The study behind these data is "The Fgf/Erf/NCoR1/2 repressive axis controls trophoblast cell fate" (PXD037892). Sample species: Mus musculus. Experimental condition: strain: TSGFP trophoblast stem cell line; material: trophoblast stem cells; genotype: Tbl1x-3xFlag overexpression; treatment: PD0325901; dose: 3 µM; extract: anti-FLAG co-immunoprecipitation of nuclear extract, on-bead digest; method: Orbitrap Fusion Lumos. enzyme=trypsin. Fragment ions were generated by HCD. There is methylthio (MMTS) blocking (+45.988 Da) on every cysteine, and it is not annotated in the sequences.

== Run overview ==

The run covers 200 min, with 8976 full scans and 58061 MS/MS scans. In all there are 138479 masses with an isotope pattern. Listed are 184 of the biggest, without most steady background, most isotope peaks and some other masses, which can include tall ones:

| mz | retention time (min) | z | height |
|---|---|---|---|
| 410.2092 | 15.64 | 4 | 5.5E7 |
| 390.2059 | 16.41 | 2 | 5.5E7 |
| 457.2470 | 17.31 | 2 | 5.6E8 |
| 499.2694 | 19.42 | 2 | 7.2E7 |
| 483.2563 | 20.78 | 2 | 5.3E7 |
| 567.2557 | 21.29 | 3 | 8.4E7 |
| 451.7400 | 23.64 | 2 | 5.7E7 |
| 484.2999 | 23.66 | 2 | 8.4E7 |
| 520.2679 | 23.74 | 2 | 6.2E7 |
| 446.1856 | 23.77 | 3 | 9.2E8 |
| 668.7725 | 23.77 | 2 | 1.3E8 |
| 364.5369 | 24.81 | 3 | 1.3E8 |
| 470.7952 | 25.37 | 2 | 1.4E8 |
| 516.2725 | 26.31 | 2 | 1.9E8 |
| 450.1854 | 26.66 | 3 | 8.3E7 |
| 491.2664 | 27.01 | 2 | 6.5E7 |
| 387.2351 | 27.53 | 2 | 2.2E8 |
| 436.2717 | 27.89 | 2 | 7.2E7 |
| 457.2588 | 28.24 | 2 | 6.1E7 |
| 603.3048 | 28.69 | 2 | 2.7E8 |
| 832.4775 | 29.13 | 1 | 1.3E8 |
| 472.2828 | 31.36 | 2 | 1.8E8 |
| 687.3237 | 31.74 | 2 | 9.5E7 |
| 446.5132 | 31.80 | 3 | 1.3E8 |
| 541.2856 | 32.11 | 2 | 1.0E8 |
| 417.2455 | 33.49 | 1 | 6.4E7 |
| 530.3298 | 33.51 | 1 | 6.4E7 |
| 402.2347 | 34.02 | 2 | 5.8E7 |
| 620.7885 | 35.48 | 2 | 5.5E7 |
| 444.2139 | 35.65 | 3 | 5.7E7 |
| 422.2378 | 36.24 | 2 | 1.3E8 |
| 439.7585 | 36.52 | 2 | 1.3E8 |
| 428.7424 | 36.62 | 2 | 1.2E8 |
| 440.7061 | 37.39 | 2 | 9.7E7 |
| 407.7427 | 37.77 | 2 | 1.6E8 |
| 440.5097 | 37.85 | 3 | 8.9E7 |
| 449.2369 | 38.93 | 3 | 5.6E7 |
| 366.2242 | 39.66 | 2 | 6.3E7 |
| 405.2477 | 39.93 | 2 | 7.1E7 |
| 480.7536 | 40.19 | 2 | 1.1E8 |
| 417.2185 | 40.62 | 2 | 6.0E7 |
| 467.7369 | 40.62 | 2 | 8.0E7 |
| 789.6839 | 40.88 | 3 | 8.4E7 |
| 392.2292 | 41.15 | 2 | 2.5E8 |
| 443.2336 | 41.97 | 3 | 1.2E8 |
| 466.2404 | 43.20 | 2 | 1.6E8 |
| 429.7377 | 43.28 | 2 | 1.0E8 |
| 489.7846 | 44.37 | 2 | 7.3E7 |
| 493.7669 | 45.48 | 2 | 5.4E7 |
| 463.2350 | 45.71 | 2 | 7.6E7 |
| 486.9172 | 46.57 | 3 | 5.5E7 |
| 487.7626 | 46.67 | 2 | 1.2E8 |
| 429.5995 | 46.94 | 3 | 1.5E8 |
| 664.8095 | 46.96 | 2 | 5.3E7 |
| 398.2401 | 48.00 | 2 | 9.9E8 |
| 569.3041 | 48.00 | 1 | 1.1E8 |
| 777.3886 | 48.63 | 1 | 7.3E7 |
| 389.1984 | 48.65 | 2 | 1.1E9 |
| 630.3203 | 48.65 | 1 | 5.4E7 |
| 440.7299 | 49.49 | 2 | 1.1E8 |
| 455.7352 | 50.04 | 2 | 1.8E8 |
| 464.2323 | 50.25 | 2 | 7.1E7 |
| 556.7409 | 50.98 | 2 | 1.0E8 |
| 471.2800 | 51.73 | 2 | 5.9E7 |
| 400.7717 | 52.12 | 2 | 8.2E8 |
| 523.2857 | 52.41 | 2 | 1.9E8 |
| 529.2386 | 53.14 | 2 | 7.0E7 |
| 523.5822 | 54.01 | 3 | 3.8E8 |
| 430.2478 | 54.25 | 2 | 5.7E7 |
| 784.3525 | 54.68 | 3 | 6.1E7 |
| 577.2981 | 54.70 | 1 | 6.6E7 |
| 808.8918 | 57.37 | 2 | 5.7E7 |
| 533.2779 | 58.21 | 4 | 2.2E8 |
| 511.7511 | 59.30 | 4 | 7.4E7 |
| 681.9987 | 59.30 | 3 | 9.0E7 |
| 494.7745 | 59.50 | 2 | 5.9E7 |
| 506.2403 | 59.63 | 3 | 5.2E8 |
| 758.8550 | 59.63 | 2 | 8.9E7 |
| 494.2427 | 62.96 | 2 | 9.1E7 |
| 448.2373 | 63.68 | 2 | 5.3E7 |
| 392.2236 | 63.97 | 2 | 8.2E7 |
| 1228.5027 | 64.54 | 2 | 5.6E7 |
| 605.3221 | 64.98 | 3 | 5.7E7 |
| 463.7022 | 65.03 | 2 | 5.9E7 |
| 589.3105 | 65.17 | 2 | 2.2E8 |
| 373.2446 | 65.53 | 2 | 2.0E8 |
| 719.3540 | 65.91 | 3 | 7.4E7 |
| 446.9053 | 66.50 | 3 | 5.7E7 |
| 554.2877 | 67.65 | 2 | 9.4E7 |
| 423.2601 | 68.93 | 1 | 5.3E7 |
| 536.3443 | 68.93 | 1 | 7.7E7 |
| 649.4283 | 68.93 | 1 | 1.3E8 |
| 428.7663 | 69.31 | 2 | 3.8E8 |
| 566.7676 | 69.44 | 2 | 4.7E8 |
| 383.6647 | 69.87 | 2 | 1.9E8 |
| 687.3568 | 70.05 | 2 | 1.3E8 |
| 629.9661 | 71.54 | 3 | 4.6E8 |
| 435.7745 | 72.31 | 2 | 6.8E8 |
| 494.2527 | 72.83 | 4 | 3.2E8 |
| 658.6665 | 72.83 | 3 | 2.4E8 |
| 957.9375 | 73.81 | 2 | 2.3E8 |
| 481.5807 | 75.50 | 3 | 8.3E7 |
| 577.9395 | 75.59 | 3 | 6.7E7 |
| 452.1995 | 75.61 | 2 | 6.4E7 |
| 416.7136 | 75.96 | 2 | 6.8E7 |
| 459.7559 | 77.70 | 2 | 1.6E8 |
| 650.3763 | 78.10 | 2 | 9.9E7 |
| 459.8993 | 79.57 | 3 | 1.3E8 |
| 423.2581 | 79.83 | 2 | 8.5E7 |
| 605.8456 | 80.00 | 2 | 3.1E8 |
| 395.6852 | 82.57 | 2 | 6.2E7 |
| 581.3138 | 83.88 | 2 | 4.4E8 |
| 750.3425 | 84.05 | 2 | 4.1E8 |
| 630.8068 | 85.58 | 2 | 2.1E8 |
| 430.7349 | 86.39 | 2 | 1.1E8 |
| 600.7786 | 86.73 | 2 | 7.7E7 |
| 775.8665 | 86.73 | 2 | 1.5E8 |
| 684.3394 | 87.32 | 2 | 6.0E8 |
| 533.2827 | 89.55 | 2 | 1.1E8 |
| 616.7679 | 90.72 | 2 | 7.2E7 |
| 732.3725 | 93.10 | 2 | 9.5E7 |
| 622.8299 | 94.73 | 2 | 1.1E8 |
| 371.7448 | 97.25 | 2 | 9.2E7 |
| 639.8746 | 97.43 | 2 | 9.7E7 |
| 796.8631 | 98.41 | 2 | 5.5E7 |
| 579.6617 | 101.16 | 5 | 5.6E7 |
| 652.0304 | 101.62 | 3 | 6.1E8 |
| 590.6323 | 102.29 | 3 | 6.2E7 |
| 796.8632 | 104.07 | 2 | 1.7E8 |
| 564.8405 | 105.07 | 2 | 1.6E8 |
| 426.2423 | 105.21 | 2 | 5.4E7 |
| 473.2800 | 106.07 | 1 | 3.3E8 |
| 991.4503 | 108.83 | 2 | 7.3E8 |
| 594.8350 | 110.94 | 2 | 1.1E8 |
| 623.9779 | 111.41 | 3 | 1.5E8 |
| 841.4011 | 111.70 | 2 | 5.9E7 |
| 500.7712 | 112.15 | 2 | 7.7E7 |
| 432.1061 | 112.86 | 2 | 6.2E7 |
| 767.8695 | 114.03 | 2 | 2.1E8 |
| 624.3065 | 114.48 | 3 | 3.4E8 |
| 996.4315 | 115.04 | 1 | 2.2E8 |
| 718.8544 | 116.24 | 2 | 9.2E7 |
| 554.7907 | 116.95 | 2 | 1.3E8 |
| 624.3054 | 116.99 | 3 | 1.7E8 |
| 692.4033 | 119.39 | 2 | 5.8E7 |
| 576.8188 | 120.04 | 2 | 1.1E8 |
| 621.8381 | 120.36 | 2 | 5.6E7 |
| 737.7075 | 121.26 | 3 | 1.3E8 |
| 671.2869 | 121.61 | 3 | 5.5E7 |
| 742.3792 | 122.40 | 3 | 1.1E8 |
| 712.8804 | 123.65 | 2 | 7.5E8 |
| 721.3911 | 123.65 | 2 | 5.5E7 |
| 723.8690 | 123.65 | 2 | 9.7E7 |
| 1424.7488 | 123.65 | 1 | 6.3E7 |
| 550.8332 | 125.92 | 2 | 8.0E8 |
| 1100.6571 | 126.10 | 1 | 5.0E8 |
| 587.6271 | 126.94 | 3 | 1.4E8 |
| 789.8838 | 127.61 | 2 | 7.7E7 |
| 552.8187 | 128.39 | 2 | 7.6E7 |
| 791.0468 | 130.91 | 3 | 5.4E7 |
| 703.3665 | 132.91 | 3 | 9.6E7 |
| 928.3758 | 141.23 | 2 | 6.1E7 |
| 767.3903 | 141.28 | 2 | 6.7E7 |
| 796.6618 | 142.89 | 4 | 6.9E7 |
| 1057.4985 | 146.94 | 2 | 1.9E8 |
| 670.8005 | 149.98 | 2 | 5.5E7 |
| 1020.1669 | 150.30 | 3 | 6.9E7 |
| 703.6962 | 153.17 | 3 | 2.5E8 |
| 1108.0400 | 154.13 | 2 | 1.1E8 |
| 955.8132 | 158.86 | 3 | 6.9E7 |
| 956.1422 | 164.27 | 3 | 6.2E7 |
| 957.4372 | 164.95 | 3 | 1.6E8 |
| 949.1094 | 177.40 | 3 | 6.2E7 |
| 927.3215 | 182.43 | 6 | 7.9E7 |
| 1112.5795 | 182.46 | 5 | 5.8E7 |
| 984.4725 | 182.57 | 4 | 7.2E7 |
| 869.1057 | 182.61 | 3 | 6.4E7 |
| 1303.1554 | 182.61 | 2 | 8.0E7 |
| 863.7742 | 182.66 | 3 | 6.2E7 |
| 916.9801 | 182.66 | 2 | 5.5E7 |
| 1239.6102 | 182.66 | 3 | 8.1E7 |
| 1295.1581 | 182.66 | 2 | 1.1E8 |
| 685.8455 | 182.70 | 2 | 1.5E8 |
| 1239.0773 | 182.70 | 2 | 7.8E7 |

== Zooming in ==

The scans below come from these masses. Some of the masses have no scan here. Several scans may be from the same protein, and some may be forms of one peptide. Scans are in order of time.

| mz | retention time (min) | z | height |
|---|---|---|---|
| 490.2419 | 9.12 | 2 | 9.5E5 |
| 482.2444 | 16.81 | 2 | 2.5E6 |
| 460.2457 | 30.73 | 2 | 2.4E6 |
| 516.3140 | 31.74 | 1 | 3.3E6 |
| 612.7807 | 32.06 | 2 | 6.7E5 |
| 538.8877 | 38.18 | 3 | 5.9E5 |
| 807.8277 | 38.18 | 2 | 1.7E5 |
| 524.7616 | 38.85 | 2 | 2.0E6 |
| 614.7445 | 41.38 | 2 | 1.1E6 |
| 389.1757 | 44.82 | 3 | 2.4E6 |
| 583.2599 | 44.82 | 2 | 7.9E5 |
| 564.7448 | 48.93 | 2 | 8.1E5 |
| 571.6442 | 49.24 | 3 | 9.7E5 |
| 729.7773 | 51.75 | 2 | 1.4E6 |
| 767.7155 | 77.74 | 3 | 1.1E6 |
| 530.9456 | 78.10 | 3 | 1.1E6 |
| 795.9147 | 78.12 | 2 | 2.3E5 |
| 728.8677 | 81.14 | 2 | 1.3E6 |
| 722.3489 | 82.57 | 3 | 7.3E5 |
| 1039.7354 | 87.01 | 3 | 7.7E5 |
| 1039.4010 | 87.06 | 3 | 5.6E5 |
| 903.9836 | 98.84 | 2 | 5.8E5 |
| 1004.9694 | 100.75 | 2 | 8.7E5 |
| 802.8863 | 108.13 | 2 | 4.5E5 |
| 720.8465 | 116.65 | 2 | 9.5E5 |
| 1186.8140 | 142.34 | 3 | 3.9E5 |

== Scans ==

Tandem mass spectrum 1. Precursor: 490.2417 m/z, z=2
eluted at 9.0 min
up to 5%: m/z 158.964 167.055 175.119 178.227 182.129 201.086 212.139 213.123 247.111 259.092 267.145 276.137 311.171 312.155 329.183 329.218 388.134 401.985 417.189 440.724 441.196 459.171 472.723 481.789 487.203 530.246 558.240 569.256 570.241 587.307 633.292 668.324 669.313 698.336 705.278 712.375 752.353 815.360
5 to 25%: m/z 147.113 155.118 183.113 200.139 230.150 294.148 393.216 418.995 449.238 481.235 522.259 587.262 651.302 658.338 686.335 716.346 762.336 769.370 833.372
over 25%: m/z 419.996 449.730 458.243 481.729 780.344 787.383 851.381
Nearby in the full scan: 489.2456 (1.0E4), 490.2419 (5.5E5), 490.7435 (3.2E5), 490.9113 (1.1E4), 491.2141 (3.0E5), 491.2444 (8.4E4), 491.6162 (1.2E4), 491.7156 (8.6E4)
Labelled peaks:
ion	m/z
y1	147.113
b2-H2O	182.129
b2-NH3	183.113
b2	200.139
internal AE	201.086
y2-CH4SO	230.150
internal VM(ox)	247.111
internal EE	259.092
y2-H2O	276.137
y2	294.148
b3-H2O	311.171
b3-NH3	312.155
b3	329.183
y3-CH4SO	329.218
internal EEE	388.134
y3	393.216
b7^2	417.189
b4-NH3	441.196
p-CH4SO^2	458.243
internal AEEE	459.171
p-H2O^2	481.235
p-NH3^2	481.729
internal EEEV	487.203
y4	522.259
b5-H2O	569.256
b5-NH3	570.241
b5	587.262
y5-CH4SO	587.307
y5-H2O	633.292
y5	651.302
a6	658.338
b6-H2O	668.324
b6-NH3	669.313
b6	686.335
y6-CH4SO	716.346
y6-H2O	762.336
b7-CH4SO	769.370
y6	780.344
y7-CH4SO	787.383
b7-H2O	815.360
b7	833.372
y7	851.381
Candidates:
1) KAEEEVM(ox)K | secure, 99%
Protein: Telomere-associated protein RIF1 (Rif1, Q6PR54)

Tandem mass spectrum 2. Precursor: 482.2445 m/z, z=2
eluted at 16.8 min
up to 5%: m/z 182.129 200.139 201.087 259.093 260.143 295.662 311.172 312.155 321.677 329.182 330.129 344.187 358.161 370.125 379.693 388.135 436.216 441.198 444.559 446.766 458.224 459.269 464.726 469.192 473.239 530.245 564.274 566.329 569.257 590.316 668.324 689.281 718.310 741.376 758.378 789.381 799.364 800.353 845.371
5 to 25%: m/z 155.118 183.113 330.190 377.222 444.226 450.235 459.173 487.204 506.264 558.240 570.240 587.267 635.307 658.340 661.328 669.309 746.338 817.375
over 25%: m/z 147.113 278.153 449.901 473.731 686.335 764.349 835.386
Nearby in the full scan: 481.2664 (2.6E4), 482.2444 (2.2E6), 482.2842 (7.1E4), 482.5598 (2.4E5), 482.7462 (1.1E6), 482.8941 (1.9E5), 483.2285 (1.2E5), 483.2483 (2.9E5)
Compared with scan 1, the neutral mass is about 15.99 Da lighter. Recurring here: scan 1's b2, b3, b5, b6 and y1. Moved by the same mass: scan 1's b7 to 817.375, y2 to 278.153, y3 to 377.222, y4 to 506.264, y5 to 635.307.
Labelled peaks:
ion	m/z
y1	147.113
b2-H2O	182.129
b2-NH3	183.113
b2	200.139
internal AE	201.087
internal EE	259.093
y2-H2O	260.143
y2	278.153
b3-H2O	311.172
b3-NH3	312.155
b3	329.182
internal AEE	330.129
internal EEV	358.161
internal EEE-H2O	370.125
y3	377.222
internal EEE	388.135
b4-NH3	441.198
b4	458.224
internal AEEE	459.173
p-H2O^2	473.239
p-NH3^2	473.731
internal EEEV	487.204
y4	506.264
b5-H2O	569.257
b5-NH3	570.240
b5	587.267
y5	635.307
a6	658.340
b6-H2O	668.324
b6-NH3	669.309
b6	686.335
y6-H2O	746.338
y6	764.349
a7	789.381
b7-H2O	799.364
b7-NH3	800.353
b7	817.375
y7	835.386
Candidates:
1) KAEEEVMK | secure, 99%
Protein: Telomere-associated protein RIF1 (Rif1, Q6PR54)

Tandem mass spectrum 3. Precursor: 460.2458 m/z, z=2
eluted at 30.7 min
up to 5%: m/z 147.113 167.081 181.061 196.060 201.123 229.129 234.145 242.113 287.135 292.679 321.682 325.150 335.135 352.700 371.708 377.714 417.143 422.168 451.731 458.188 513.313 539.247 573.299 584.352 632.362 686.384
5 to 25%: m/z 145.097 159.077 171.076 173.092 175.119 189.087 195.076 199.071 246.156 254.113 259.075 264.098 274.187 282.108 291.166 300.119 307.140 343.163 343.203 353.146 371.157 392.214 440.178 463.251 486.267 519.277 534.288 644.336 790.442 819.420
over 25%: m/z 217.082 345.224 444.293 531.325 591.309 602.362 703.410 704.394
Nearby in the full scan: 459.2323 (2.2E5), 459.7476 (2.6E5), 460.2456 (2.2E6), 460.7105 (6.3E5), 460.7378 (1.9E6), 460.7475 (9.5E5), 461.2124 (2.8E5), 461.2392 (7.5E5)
Labelled peaks:
ion	m/z
internal TA-CO	145.097
internal AS	159.077
internal TA	173.092
y1	175.119
a2	189.087
b2-H2O	199.071
b2	217.082
y2-NH3	229.129
y2	246.156
y6-H2O^2	292.679
b3-H2O	300.119
y7-H2O^2	343.203
y3	345.224
b4-H2O	371.157
y4	444.293
p-NH3^2	451.731
b5-H2O	458.188
y5-H2O	513.313
y5	531.325
y6-H2O	584.352
y6	602.362
y7-NH3	686.384
y7	703.410
y8	790.442
Candidates:
1) ESTASVVAR | secure, 99%
Protein: Telomere-associated protein RIF1 (Rif1, Q6PR54)
Likely co-fragmented peptide: TDLGAATGSK [z=2] - y1 147.113, y2 234.145, y3 291.166, y4 392.214, y5 463.251, y6 534.288, y7 591.309, y8 704.394, y9 819.420

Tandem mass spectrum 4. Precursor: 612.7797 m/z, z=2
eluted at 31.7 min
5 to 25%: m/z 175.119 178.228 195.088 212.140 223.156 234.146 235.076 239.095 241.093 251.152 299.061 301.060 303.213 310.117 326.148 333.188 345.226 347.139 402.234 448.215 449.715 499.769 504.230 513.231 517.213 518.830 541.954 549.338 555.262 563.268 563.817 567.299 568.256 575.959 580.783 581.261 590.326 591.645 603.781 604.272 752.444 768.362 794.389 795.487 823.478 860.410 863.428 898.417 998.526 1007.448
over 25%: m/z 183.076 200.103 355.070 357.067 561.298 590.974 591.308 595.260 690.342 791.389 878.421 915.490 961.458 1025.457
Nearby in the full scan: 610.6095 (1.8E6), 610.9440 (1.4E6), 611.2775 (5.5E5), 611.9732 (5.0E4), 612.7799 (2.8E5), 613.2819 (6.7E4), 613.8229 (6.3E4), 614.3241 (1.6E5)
Labelled peaks:
ion	m/z
y1	175.119
b2-NH3	183.076
b2	200.103
y3	333.188
b3	347.139
y4	448.215
y9-H2O^2	504.230
y9^2	513.231
b5-H2O	517.213
y5	561.298
y10-H2O^2	568.256
p-CH4SO^2	580.783
p-NH3^2	604.272
y6	690.342
y7	791.389
y8-H2O	860.410
y8	878.421
y9-CH4SO	961.458
y9-H2O	1007.448
y9	1025.457
Candidates:
1) AQM(ox)STEIDSAR | secure, 99%
Protein: Telomere-associated protein RIF1 (Rif1, Q6PR54)

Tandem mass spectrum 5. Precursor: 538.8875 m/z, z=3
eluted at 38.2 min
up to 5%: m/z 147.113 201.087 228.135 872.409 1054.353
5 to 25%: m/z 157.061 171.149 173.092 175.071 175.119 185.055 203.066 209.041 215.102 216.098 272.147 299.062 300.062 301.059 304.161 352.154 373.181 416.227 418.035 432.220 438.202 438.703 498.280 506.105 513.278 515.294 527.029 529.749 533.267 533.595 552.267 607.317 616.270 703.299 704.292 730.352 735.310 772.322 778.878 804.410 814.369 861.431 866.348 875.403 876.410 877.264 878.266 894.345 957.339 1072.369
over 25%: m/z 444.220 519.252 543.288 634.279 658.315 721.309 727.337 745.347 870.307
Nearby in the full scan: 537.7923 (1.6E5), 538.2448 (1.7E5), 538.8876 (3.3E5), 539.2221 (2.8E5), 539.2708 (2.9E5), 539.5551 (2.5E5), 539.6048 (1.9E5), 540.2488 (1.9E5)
Labelled peaks:
ion	m/z
internal EA-CO	173.092
internal DS-CO	175.071
y1	175.119
internal DS-H2O	185.055
internal EA	201.087
internal DS	203.066
internal VD	215.102
internal SQ	216.098
b5^2	272.147
y2	304.161
y6-H2O^2	352.154
b3	373.181
a4	416.227
y3	432.220
b4	444.220
a5	515.294
y4	519.252
b5	543.288
y5-H2O	616.270
y5	634.279
b6	658.315
y6-H2O	703.299
y6	721.309
b7-H2O	727.337
b7	745.347
a8	866.348
y7	870.307
b8	894.345
y8	957.339
y9-H2O	1054.353
y9	1072.369
Candidates:
1) RSEAVDSCSDSQER | secure, 99%
Protein: Telomere-associated protein RIF1 (Rif1, Q6PR54)

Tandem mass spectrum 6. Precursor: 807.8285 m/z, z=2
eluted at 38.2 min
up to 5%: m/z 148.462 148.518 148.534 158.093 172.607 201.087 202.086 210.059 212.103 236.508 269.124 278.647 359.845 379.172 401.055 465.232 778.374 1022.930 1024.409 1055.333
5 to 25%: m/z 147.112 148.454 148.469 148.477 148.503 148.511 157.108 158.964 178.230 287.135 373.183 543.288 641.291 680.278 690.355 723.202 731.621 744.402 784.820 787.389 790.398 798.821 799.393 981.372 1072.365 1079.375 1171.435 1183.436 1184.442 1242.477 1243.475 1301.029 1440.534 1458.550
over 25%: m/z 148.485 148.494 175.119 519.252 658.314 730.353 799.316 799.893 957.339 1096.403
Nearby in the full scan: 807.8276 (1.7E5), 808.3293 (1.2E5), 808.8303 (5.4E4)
The same neutral mass as scan 5, in a different charge state and at about the same time. Recurring here: scan 5's b3, b5, b6, y1, y4, y8 and y9.
Labelled peaks:
ion	m/z
y1-H2O	157.108
y1-NH3	158.093
y1	175.119
internal EA	201.087
y2-NH3	287.135
b3	373.183
y4	519.252
b5	543.288
b6-NH3	641.291
b6	658.314
p-H2O^2	798.821
p-NH3^2	799.316
y8	957.339
b9	981.372
y9-NH3	1055.333
y9	1072.365
b10-NH3	1079.375
b10	1096.403
y10	1171.435
b11	1183.436
b11 iso1	1184.442
y11	1242.477
y11 iso1	1243.475
b13	1440.534
y13	1458.550
Candidates:
1) RSEAVDSCSDSQER | secure, 99%
Protein: Telomere-associated protein RIF1 (Rif1, Q6PR54)

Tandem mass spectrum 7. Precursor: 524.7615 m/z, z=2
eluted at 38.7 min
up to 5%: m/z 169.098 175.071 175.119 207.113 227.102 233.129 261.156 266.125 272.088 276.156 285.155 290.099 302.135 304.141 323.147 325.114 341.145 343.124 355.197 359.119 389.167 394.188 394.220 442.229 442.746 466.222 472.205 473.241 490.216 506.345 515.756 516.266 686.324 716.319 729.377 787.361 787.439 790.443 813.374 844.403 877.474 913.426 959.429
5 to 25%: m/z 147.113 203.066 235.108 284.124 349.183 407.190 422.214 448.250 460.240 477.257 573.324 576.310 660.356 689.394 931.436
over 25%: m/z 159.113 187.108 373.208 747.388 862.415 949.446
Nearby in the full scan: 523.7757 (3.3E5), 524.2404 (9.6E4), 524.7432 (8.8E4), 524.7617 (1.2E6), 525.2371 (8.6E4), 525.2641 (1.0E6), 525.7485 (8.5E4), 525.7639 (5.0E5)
Labelled peaks:
ion	m/z
y1	147.113
a2	159.113
b2-H2O	169.098
internal SS	175.071
b2	187.108
internal SD	203.066
internal PE	227.102
internal SDS-H2O	272.088
y2	276.156
b3-H2O	284.124
internal SDS	290.099
b3	302.135
y3-H2O	355.197
y3	373.208
b4	389.167
y4-H2O	442.229
y4	460.240
y9-H2O^2	466.222
p-H2O^2	515.756
y5	573.324
y6	660.356
y7-H2O	729.377
y7	747.388
y8-H2O	844.403
y8	862.415
y9-H2O	931.436
y9	949.446
Candidates:
1) VSDSSLSPEK | secure, 99%
Protein: Telomere-associated protein RIF1 (Rif1, Q6PR54)

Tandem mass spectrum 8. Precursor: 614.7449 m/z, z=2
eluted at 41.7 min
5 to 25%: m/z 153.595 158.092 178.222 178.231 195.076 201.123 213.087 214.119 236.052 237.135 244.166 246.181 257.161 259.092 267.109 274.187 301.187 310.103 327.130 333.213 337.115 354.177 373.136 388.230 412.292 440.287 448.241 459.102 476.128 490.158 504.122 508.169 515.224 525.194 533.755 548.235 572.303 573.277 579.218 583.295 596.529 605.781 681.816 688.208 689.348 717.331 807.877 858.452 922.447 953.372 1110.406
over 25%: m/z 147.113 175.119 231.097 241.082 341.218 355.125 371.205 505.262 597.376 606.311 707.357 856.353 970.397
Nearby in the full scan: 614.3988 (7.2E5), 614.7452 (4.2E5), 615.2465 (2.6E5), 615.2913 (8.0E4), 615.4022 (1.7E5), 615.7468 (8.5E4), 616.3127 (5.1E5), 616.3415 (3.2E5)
Labelled peaks:
ion	m/z
y1	147.113
a2	231.097
b2-H2O	241.082
y2	246.181
b2	259.092
y3	333.213
b3-H2O	355.125
b3	373.136
y4	448.241
b4-H2O	504.122
y5	505.262
y6	606.311
y7-H2O	689.348
y7	707.357
y8	856.353
y9-NH3	953.372
y9	970.397
Candidates:
1) EENCTTGDSVK | secure, 99%
Protein: Telomere-associated protein RIF1 (Rif1, Q6PR54)

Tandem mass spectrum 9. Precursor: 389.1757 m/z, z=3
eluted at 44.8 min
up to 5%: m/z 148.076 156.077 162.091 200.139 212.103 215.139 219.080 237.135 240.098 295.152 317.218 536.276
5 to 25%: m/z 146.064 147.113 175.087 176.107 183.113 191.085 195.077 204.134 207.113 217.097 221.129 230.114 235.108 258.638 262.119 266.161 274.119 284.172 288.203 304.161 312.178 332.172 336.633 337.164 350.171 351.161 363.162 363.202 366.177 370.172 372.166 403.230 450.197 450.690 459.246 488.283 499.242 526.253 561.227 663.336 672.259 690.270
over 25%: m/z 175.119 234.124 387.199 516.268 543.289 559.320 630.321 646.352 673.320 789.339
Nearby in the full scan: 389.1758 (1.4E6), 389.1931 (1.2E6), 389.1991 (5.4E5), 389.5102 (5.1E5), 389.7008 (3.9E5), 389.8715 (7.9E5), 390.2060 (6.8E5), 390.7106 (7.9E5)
Labelled peaks:
ion	m/z
y1	147.113
a2	221.129
y2-H2O	266.161
y2	284.172
y5-H2O^2	336.633
y7-H2O^2	450.197
y7-NH3^2	450.690
y4	561.227
y5-H2O	672.259
y5	690.270
y6	789.339
Candidates:
1) FTQVECQHK | secure, 99%
Protein: Telomere-associated protein RIF1 (Rif1, Q6PR54)

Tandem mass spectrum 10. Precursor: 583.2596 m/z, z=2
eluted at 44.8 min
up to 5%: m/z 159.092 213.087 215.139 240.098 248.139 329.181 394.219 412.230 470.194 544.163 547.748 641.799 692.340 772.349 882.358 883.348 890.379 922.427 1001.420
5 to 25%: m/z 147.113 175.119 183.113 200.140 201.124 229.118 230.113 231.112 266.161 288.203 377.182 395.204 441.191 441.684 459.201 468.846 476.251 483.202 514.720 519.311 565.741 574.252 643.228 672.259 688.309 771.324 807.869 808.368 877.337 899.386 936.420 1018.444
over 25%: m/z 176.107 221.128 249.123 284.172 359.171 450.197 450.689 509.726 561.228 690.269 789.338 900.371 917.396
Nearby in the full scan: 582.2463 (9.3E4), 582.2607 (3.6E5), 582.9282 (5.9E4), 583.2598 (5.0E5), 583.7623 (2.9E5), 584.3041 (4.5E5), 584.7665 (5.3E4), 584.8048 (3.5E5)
Same neutral mass as scan 9, at another charge and at about the same time. The peaks in common include scan 9's y1, y2, y4, y5 and y6.
Labelled peaks:
ion	m/z
y1	147.113
internal VE-CO	201.124
a2	221.128
internal VE	229.118
internal TQ	230.113
b2-H2O	231.112
b2	249.123
y2-H2O	266.161
y2	284.172
internal TQV	329.181
b3-H2O	359.171
b3	377.182
y3-H2O	394.219
y3-NH3	395.204
y3	412.230
y7-H2O^2	450.197
y7-NH3^2	450.689
y7^2	459.201
b4	476.251
y8^2	509.726
internal ECQH	544.163
y4	561.228
p-H2O^2	574.252
y5-H2O	672.259
y5	690.269
y6-H2O	771.324
y6	789.338
y7-H2O	899.386
y7-NH3	900.371
y7	917.396
y8-NH3	1001.420
y8	1018.444
Candidates:
1) FTQVECQHK | secure, 99%
Protein: Telomere-associated protein RIF1 (Rif1, Q6PR54)

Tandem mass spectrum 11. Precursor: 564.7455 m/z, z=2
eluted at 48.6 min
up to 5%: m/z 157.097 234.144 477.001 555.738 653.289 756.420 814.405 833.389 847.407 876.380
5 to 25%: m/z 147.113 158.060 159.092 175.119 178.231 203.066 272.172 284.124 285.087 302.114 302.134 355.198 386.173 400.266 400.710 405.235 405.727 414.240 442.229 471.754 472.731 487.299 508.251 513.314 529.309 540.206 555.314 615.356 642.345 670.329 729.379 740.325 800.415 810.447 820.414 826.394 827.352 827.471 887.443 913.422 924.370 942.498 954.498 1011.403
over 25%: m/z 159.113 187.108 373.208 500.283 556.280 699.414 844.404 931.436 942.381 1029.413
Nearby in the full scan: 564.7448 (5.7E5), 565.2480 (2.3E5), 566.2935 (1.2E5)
Against scan 7, the neutral mass is about 79.97 Da heavier. The peaks in common include scan 7's b2, b3, y1 and y3. Shifted by that mass: scan 7's y4 to 540.206, y5 to 653.289, y6 to 740.325, y7 to 827.352, y8 to 942.381.
Labelled peaks:
ion	m/z
y1	147.113
a2	159.113
b2	187.108
internal SD	203.066
b3-H2O	284.124
b3	302.134
y3-H2O	355.198
y3	373.208
y4-H3PO4	442.229
y4	540.206
y5-H3PO4	555.314
p-H2O^2	555.738
y6-H3PO4	642.345
y5	653.289
y7-H3PO4	729.379
y6	740.325
y7	827.352
y8-H3PO4	844.404
y8-H2O	924.370
y9-H3PO4	931.436
y8	942.381
y9-H2O	1011.403
y9	1029.413
Candidates:
1) VSDSSLS(ph)PEK | secure, 98%
Protein: Telomere-associated protein RIF1 (Rif1, Q6PR54)

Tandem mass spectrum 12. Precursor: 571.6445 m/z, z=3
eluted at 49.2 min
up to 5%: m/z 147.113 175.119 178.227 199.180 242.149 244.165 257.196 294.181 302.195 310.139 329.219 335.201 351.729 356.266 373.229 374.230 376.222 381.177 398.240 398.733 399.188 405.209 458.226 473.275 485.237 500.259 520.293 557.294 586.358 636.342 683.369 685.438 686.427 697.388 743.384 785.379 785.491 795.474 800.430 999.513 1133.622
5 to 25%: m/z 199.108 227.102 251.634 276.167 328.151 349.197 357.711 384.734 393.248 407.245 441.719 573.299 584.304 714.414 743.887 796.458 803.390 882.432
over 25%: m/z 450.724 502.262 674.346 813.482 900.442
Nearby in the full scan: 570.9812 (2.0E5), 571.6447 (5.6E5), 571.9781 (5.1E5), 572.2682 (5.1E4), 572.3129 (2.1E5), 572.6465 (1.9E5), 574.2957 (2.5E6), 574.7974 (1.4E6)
Labelled peaks:
ion	m/z
y1	175.119
internal PE-CO	199.108
internal PE	227.102
internal LQ	242.149
y4^2	251.634
b2	257.196
y2	276.167
internal PET-H2O	310.139
internal PET	328.151
b6-NH3^2	349.197
b6^2	357.711
b7-H2O^2	398.240
b7-NH3^2	398.733
internal PETA	399.188
y3	405.209
b7^2	407.245
y8-H2O^2	441.719
y8^2	450.724
internal TDLQ	458.226
b4	473.275
y4-NH3	485.237
y9^2	500.259
y4	502.262
b9^2	520.293
y5	573.299
b5	586.358
y6	674.346
b6-NH3	697.388
b6	714.414
y7-H2O	785.379
a7	785.491
b7-H2O	795.474
b7-NH3	796.458
y7	803.390
b7	813.482
y8-H2O	882.432
y8	900.442
y9	999.513
Candidates:
1) KKTDLQVPETAPETR | secure, 99%
Protein: Telomere-associated protein RIF1 (Rif1, Q6PR54)

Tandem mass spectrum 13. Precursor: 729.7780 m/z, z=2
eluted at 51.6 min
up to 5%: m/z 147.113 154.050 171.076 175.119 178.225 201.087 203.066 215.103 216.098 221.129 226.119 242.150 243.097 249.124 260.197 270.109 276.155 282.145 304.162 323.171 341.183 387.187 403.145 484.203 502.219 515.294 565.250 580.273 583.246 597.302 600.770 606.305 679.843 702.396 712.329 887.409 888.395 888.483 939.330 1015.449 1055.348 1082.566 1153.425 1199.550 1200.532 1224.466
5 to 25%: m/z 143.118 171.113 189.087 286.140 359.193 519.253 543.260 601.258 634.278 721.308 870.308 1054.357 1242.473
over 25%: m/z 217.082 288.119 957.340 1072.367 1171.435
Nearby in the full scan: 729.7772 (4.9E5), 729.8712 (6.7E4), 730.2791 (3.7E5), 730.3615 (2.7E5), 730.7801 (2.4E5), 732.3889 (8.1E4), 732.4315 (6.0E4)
Compared with scan 5, the neutral mass is about 156.10 Da lighter. Shared peaks include that scan's y1, y2, y4, y5, y6, y7, y8 and y9. Shifted by that mass: scan 5's b3 to 217.082 (b2 here), b4 to 288.119 (b3 here), b5 to 387.187 (b4 here), b6 to 502.219 (b5 here).
Labelled peaks:
ion	m/z
internal AV-CO	143.118
internal AV	171.113
y1	175.119
a2	189.087
internal EA	201.087
internal DS	203.066
internal VD	215.103
internal SQ	216.098
b2	217.082
b3-H2O	270.109
internal AVD	286.140
b3	288.119
y2	304.162
a4	359.193
b4	387.187
b5-H2O	484.203
b5	502.219
y4	519.253
y5	634.278
y6	721.308
y7	870.308
y8-H2O	939.330
y8	957.340
y9-H2O	1054.357
y9-NH3	1055.348
y9	1072.367
y10-H2O	1153.425
y10	1171.435
y11-H2O	1224.466
y11	1242.473
Candidates:
1) SEAVDSCSDSQER | secure, 99%
Protein: Telomere-associated protein RIF1 (Rif1, Q6PR54)

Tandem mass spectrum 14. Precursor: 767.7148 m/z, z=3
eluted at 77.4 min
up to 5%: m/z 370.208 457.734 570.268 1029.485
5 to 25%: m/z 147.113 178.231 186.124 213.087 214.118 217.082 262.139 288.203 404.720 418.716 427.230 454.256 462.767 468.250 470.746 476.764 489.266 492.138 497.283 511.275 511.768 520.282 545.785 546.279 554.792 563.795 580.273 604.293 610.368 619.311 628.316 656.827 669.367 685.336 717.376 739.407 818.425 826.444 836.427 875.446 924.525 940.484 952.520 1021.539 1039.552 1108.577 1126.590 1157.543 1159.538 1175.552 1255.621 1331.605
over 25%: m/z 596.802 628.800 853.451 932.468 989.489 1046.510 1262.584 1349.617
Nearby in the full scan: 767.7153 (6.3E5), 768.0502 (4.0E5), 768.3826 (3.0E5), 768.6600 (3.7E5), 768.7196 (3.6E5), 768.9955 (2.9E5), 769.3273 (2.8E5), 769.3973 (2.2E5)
Labelled peaks:
ion	m/z
y1	147.113
internal NV-CO	186.124
internal PD	213.087
internal NV	214.118
internal SE	217.082
y2	262.139
b6^2	370.208
b7-NH3^2	418.716
b7^2	427.230
y9-H2O^2	457.734
b8-NH3^2	468.250
b8^2	476.764
y4	489.266
b4	497.283
b9-H2O^2	511.275
b9-NH3^2	511.768
b9^2	520.282
b10-H2O^2	554.792
b10^2	563.795
y5	604.293
b5	610.368
b11-H2O^2	619.311
b11^2	628.316
b12^2	656.827
b13^2	685.336
y6	717.376
b6	739.407
y7	818.425
b7-NH3	836.427
b7	853.451
y8	875.446
a8	924.525
y9	932.468
b8	952.520
y10	989.489
b9-H2O	1021.539
y11-NH3	1029.485
b9	1039.552
y11	1046.510
b10-H2O	1108.577
b10	1126.590
y12-H2O	1157.543
y12	1175.552
b11	1255.621
y13	1262.584
y14-H2O	1331.605
y14	1349.617
Candidates:
1) RKPDLENVSSEGGGGTLDNLDK | secure, 99%
Protein: Telomere-associated protein RIF1 (Rif1, Q6PR54)

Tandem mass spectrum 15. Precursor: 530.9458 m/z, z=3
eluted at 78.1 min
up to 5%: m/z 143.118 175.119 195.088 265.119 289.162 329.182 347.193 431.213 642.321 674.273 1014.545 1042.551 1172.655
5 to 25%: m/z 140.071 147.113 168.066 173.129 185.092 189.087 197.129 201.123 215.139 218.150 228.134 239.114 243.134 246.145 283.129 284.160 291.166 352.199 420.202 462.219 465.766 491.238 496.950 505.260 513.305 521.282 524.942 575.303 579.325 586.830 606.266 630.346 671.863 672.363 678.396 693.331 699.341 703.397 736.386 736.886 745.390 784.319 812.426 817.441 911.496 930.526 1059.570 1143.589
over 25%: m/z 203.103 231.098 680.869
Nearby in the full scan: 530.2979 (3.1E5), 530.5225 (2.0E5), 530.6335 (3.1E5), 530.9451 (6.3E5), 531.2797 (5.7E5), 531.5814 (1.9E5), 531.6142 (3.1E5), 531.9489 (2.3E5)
Labelled peaks:
ion	m/z
y1	147.113
internal TS	189.087
y2-NH3	201.123
a2	203.103
internal IE-CO	215.139
y2	218.150
internal LN	228.134
b2	231.098
internal IE	243.134
y3-H2O	329.182
y3	347.193
y6^2	352.199
internal ETSI	431.213
y4	462.219
y8^2	465.766
y9-H2O^2	521.282
p-H2O^3	524.942
y5	575.303
y10^2	586.830
y11^2	630.346
y12-H2O^2	671.863
y12-H2O^2 iso1	672.363
y12^2	680.869
y6	703.397
y13-H2O^2	736.386
y13-H2O^2 iso1	736.886
y13^2	745.390
y7	817.441
y8	930.526
y9-NH3	1042.551
y9	1059.570
y10	1172.655
Candidates:
1) TETSIELNKLDEAK | secure, 99%
Protein: Telomere-associated protein RIF1 (Rif1, Q6PR54)

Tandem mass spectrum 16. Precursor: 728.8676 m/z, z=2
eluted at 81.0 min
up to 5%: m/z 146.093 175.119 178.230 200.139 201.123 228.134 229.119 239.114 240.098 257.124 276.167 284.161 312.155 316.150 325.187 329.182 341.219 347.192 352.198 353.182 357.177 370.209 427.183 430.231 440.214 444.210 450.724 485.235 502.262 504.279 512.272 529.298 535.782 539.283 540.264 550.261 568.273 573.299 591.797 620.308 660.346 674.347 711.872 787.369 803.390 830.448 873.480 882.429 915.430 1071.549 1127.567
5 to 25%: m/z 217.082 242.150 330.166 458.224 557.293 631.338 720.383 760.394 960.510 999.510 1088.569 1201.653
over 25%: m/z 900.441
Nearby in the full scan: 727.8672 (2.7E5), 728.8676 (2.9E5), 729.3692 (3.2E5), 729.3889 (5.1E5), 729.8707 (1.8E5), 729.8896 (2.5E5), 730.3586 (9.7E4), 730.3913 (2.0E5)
Against scan 12, this peptide measures about 256.19 Da lighter. Recurring here: that scan's y2, y4, y5, y6, y7, y8, y8^2 and y9. Moved by the same mass: scan 12's b4 to 217.082 (b2 here), b5 to 330.166 (b3 here), b6 to 458.224 (b4 here), b7 to 557.293 (b5 here).
Labelled peaks:
ion	m/z
y1	175.119
internal QV-CO	200.139
internal DL-CO	201.123
b2	217.082
internal QV	228.134
internal DL	229.119
internal LQ	242.150
y2	276.167
b3-H2O	312.155
internal QVP	325.187
b3	330.166
internal LQV	341.219
internal DLQ	357.177
a4	430.231
b4-H2O	440.214
y8^2	450.724
b4	458.224
y4-NH3	485.235
y4	502.262
a5	529.298
b5-H2O	539.283
b5-NH3	540.264
b5	557.293
y5	573.299
y6	674.347
y7	803.390
y8-H2O	882.429
y8	900.441
y9	999.510
y10	1127.567
Candidates:
1) TDLQVPETAPETR | secure, 99%
Protein: Telomere-associated protein RIF1 (Rif1, Q6PR54)

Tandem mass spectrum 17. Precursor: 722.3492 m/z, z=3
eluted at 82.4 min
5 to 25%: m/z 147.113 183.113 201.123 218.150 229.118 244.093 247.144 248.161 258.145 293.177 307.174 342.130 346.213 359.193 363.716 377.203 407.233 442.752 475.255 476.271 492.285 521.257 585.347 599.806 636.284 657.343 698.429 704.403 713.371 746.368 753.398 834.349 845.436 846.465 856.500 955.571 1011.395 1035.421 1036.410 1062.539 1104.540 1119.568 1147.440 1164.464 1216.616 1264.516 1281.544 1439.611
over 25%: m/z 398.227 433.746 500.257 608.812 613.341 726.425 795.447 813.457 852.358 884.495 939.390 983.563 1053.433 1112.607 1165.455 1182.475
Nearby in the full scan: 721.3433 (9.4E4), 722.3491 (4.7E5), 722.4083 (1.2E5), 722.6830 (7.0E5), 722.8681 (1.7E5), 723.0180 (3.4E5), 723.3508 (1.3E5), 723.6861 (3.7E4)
Labelled peaks:
ion	m/z
y1	147.113
y2-NH3	201.123
y2	218.150
internal VE	229.118
internal EN	244.093
internal SAV	258.145
b6^2	307.174
b7^2	363.716
b8-H2O^2	398.227
b8^2	407.233
b9-H2O^2	433.746
b9^2	442.752
b10^2	492.285
b5	500.257
y5	521.257
a6	585.347
b6	613.341
y6	636.284
b13^2	657.343
a7	698.429
b7	726.425
b8-H2O	795.447
b8	813.457
y8-H2O	834.349
y8	852.358
a9	856.500
b9	884.495
y9	939.390
a10	955.571
b10	983.563
y10-H2O	1035.421
y10-NH3	1036.410
y10	1053.433
b11	1112.607
y11-H2O	1164.464
y11-NH3	1165.455
y11	1182.475
y12-NH3	1264.516
y12	1281.544
y14	1439.611
Candidates:
1) RASQGLISAVENSESDSSEAK | secure, 99%
Protein: Telomere-associated protein RIF1 (Rif1, Q6PR54)

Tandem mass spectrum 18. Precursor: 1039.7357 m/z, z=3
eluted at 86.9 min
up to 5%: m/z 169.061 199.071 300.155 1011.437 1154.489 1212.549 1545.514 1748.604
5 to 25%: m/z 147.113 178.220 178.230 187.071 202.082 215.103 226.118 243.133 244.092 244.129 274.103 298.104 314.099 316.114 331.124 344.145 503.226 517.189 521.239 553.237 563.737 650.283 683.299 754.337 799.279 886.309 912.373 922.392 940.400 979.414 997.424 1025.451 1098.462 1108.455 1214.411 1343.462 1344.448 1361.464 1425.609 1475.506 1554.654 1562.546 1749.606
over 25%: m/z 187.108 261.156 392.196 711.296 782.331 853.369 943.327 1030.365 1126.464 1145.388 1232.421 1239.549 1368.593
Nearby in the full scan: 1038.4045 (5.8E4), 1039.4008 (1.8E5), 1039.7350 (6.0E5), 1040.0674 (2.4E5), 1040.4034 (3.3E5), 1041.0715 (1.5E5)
Labelled peaks:
ion	m/z
y1	147.113
internal GE-H2O	169.061
internal GE	187.071
a2	187.108
internal SN	202.082
b2	215.103
internal EI	243.133
internal NE	244.092
y2-NH3	244.129
y2	261.156
internal SGE	274.103
internal EGE-H2O	298.104
internal GEI	300.155
internal EGE	316.114
internal ESN	331.124
b3	344.145
y3	392.196
y4-H2O	503.226
y4	521.239
b11^2	563.737
y5	650.283
a6	683.299
b6	711.296
a7	754.337
b7	782.331
y6	799.279
b8	853.369
y7	886.309
b9-H2O	922.392
b9	940.400
y8	943.327
b10-H2O	979.414
b10	997.424
y9	1030.365
b11-H2O	1108.455
b11	1126.464
y10	1145.388
y11-H2O	1214.411
y11	1232.421
b12	1239.549
y12-H2O	1343.462
y12-NH3	1344.448
y12	1361.464
b13	1368.593
b14	1425.609
y13	1475.506
y14-NH3	1545.514
b15	1554.654
y14	1562.546
y16	1748.604
y16 iso1	1749.606
Candidates:
1) DVETEHAASGEIEGESNESDSGSCEEMNK as its M+1 isotope | secure, 99%
Protein: Telomere-associated protein RIF1 (Rif1, Q6PR54)

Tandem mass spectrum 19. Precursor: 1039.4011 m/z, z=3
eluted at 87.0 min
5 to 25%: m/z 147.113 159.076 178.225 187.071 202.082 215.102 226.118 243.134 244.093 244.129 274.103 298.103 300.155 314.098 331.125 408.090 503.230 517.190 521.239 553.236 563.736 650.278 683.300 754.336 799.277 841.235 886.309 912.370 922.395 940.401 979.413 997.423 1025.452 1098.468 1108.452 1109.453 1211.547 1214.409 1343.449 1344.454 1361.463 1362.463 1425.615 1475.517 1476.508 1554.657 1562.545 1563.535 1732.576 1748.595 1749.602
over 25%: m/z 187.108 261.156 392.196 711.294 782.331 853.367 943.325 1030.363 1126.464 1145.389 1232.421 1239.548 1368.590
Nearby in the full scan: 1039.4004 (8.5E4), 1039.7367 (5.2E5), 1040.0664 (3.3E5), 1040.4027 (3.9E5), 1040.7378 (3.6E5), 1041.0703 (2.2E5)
Labelled peaks:
ion	m/z
y1	147.113
internal AS	159.076
internal GE	187.071
a2	187.108
internal SN	202.082
b2	215.102
internal EI	243.134
internal NE	244.093
y2-NH3	244.129
y2	261.156
internal SGE	274.103
internal GEI	300.155
internal ESN	331.125
y3	392.196
internal CEE	408.090
y4-H2O	503.230
y4	521.239
b11^2	563.736
y5	650.278
a6	683.300
b6	711.294
a7	754.336
b7	782.331
y6	799.277
b8	853.367
y7	886.309
b9-H2O	922.395
b9	940.401
y8	943.325
b10-H2O	979.413
b10	997.423
y9	1030.363
a11	1098.468
b11-H2O	1108.452
b11-H2O iso1	1109.453
b11	1126.464
y10	1145.389
a12	1211.547
y11-H2O	1214.409
y11	1232.421
b12	1239.548
y12-H2O	1343.449
y12-H2O iso1	1344.454
y12	1361.463
y12 iso1	1362.463
b13	1368.590
b14	1425.615
y13	1475.517
y13 iso1	1476.508
b15	1554.657
y14	1562.545
y14 iso1	1563.535
y16	1748.595
y16 iso1	1749.602
Candidates:
1) DVETEHAASGEIEGESNESDSGSCEEMNK | secure, 99%
Protein: Telomere-associated protein RIF1 (Rif1, Q6PR54)

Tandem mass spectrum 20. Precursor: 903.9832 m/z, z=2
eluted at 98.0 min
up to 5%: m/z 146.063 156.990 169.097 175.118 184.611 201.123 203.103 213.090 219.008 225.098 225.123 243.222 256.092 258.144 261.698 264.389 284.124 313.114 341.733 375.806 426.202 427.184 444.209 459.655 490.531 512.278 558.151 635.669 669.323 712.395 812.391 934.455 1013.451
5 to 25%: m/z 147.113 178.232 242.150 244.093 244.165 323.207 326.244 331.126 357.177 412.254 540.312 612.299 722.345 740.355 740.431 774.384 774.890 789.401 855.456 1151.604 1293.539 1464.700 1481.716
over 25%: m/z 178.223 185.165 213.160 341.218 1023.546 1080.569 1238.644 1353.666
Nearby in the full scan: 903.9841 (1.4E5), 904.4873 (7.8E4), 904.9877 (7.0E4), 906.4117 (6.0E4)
Labelled peaks:
ion	m/z
y1	147.113
internal PA	169.097
a2	185.165
internal SL	201.123
b2	213.160
internal LQ	242.150
internal QD	244.093
y2	244.165
internal PAD	284.124
internal QDS-H2O	313.114
y3-H2O	323.207
b3	326.244
internal QDS	331.126
y3	341.218
internal LQD	357.177
y4	412.254
internal LQDS	444.209
y10^2	512.278
y5	540.312
internal PADSLQ	612.299
y7	740.431
y16-NH3^2	789.401
y8	855.456
y10	1023.546
y11	1080.569
y12	1151.604
y13	1238.644
y14	1353.666
y15-NH3	1464.700
y15	1481.716
Candidates:
1) VILQDSAGPADSLQAPPK | secure, 99%
Protein: Telomere-associated protein RIF1 (Rif1, Q6PR54)

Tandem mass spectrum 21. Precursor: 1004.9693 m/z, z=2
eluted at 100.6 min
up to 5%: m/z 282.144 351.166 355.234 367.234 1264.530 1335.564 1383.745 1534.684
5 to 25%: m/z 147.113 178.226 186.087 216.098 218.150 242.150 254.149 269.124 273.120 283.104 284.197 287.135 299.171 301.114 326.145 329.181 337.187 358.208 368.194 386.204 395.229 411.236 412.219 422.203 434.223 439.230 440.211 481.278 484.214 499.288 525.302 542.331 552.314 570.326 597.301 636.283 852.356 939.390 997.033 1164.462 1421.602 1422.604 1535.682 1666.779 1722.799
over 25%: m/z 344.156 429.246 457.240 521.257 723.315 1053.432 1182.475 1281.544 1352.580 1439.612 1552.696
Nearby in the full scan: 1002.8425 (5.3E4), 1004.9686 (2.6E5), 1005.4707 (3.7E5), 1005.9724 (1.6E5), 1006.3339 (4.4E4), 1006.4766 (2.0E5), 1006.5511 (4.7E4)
Against scan 17, the neutral mass is about 156.10 Da lighter. Shared peaks include that scan's y5, y6, y8, y9, y10, y11, y12 and y14. Shifted by that mass: that scan's b5 to 344.156 (b4 here), b6 to 457.240 (b5 here), b7 to 570.326 (b6 here).
Labelled peaks:
ion	m/z
y1	147.113
internal QG	186.087
internal SQ	216.098
y2	218.150
b3-H2O	269.124
internal SQG	273.120
internal GLI	284.197
b3	287.135
internal QGL	299.171
b4-H2O	326.145
y3-H2O	329.181
b4	344.156
internal SQGL	386.204
a5	429.246
y4	434.223
b5-H2O	439.230
b5-NH3	440.211
b5	457.240
y5	521.257
a6	542.331
b6-H2O	552.314
b6	570.326
y6	636.283
y7	723.315
y8	852.356
y9	939.390
y10	1053.432
y11-H2O	1164.462
y11	1182.475
y12	1281.544
y13-NH3	1335.564
y13	1352.580
y14-H2O	1421.602
y14-H2O iso1	1422.604
y14	1439.612
y15-H2O	1534.684
y15-NH3	1535.682
y15	1552.696
y17	1722.799
Candidates:
1) ASQGLISAVENSESDSSEAK | secure, 99%
Protein: Telomere-associated protein RIF1 (Rif1, Q6PR54)

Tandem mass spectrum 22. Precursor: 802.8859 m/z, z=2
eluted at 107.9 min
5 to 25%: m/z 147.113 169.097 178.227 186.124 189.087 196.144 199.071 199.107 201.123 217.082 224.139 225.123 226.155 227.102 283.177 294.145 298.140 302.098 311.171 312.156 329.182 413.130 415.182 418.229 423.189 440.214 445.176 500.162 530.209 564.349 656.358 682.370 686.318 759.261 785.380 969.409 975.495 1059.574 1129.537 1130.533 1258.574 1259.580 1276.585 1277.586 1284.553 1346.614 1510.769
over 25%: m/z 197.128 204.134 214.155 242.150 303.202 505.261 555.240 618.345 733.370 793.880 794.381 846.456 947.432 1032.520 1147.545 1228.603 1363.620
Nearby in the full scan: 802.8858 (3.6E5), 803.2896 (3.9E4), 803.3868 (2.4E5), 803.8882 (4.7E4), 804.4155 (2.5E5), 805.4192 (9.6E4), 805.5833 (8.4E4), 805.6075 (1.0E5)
Labelled peaks:
ion	m/z
y1	147.113
y2-H2O	186.124
internal SE-CO	189.087
internal SE-H2O	199.071
internal LS	201.123
y2	204.134
a2	214.155
internal SE	217.082
b2-H2O	224.139
b2-NH3	225.123
b2	242.150
internal EN(deam)G	302.098
y3	303.202
b3-H2O	311.171
b3-NH3	312.156
b3	329.182
internal N(deam)GEL	415.182
y4	418.229
b4-H2O	440.214
y5	505.261
b5-H2O	555.240
y6	618.345
y7	733.370
p-H2O^2	793.880
p-H2O^2 iso1	794.381
y8	846.456
b9-H2O	969.409
y9	975.495
y10	1032.520
y11-H2O	1129.537
y11-H2O iso1	1130.533
y11	1147.545
y12-H2O	1258.574
y12-H2O iso1	1259.580
y12	1276.585
y12 iso1	1277.586
b12-H2O	1284.553
y13	1363.620
Candidates:
1) QLSEN(deam)GELDISDVGK | secure, 99%
Protein: Telomere-associated protein RIF1 (Rif1, Q6PR54)

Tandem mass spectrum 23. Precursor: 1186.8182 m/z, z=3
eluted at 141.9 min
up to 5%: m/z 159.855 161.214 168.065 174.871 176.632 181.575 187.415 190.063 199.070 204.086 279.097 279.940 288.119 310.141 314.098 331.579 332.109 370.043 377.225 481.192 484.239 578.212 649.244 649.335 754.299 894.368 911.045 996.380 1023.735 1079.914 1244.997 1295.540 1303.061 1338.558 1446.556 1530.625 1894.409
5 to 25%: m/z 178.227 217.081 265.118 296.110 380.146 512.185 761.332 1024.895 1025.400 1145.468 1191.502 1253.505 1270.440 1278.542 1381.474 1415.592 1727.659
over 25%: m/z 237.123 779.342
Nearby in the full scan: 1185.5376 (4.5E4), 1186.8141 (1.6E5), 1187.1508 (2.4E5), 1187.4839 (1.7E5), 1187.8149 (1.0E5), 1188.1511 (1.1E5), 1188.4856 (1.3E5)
Labelled peaks:
ion	m/z
internal DT-H2O	199.070
internal DT	217.081
a2	237.123
b2	265.118
internal YD	279.097
internal TDA	288.119
y2	296.110
internal DTD-H2O	314.098
internal DTD	332.109
b3	380.146
b4	481.192
internal PGLSE	484.239
y4	512.185
b5-H2O	578.212
b6-H2O	649.244
y7-H2O	761.332
y7	779.342
y8	894.368
y18^2	996.380
y19^2	1024.895
y19^2 iso1	1025.400
y20-H2O^2	1079.914
y21^2	1145.468
y11	1191.502
y23-NH3^2	1244.997
y23^2	1253.505
y12	1278.542
y25^2	1338.558
y13	1415.592
y29-H2O^2	1530.625
Candidates:
1) TYDTDASEAVSEIQGPCSENHSPAEDPGLSECK | secure, 99%
Protein: Telomere-associated protein RIF1 (Rif1, Q6PR54)

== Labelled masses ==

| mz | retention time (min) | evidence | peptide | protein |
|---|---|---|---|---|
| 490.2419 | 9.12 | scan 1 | KAEEEVM(ox)K | Rif1 |
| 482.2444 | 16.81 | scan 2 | KAEEEVMK | Rif1 |
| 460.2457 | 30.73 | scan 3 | ESTASVVAR | Rif1 |
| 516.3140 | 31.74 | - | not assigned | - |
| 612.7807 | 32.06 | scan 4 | AQM(ox)STEIDSAR | Rif1 |
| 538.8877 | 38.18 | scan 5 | RSEAVDSCSDSQER | Rif1 |
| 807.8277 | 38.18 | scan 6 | RSEAVDSCSDSQER | Rif1 |
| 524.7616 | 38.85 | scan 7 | VSDSSLSPEK | Rif1 |
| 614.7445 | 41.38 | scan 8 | EENCTTGDSVK | Rif1 |
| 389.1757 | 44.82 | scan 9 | FTQVECQHK | Rif1 |
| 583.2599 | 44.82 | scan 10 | FTQVECQHK | Rif1 |
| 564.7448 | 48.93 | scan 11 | VSDSSLS(ph)PEK | Rif1 |
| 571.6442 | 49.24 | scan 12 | KKTDLQVPETAPETR | Rif1 |
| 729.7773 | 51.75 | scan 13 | SEAVDSCSDSQER | Rif1 |
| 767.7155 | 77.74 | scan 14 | RKPDLENVSSEGGGGTLDNLDK | Rif1 |
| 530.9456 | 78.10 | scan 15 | TETSIELNKLDEAK | Rif1 |
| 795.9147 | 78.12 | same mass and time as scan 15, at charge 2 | TETSIELNKLDEAK | Rif1 |
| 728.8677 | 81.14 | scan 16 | TDLQVPETAPETR | Rif1 |
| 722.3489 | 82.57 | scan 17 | RASQGLISAVENSESDSSEAK | Rif1 |
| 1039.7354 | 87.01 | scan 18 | DVETEHAASGEIEGESNESDSGSCEEMNK as its M+1 isotope | Rif1 |
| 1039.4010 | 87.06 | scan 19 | DVETEHAASGEIEGESNESDSGSCEEMNK | Rif1 |
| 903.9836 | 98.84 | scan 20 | VILQDSAGPADSLQAPPK | Rif1 |
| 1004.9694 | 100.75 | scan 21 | ASQGLISAVENSESDSSEAK | Rif1 |
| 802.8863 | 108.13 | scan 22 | QLSEN(deam)GELDISDVGK | Rif1 |
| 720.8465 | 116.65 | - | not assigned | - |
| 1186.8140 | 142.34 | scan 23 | TYDTDASEAVSEIQGPCSENHSPAEDPGLSECK | Rif1 |

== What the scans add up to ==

- Scans 1, 2, 3, 4, 5, 6, 7, 8, 9, 10, 11, 12, 13, 14, 15, 16, 17, 18, 19, 20, 21, 22 and 23: 18 peptides of Telomere-associated protein RIF1 (Rif1, Q6PR54). These scans cover residues 1370-1378, 1406-1419, 1489-1510, 1526-1546, 1575-1582, 1614-1631, 1677-1695, 1737-1751, 1776-1786, 1807-1839, 1845-1859, 1945-1973, 1980-1990 and 2035-2048 of its 2419 residues.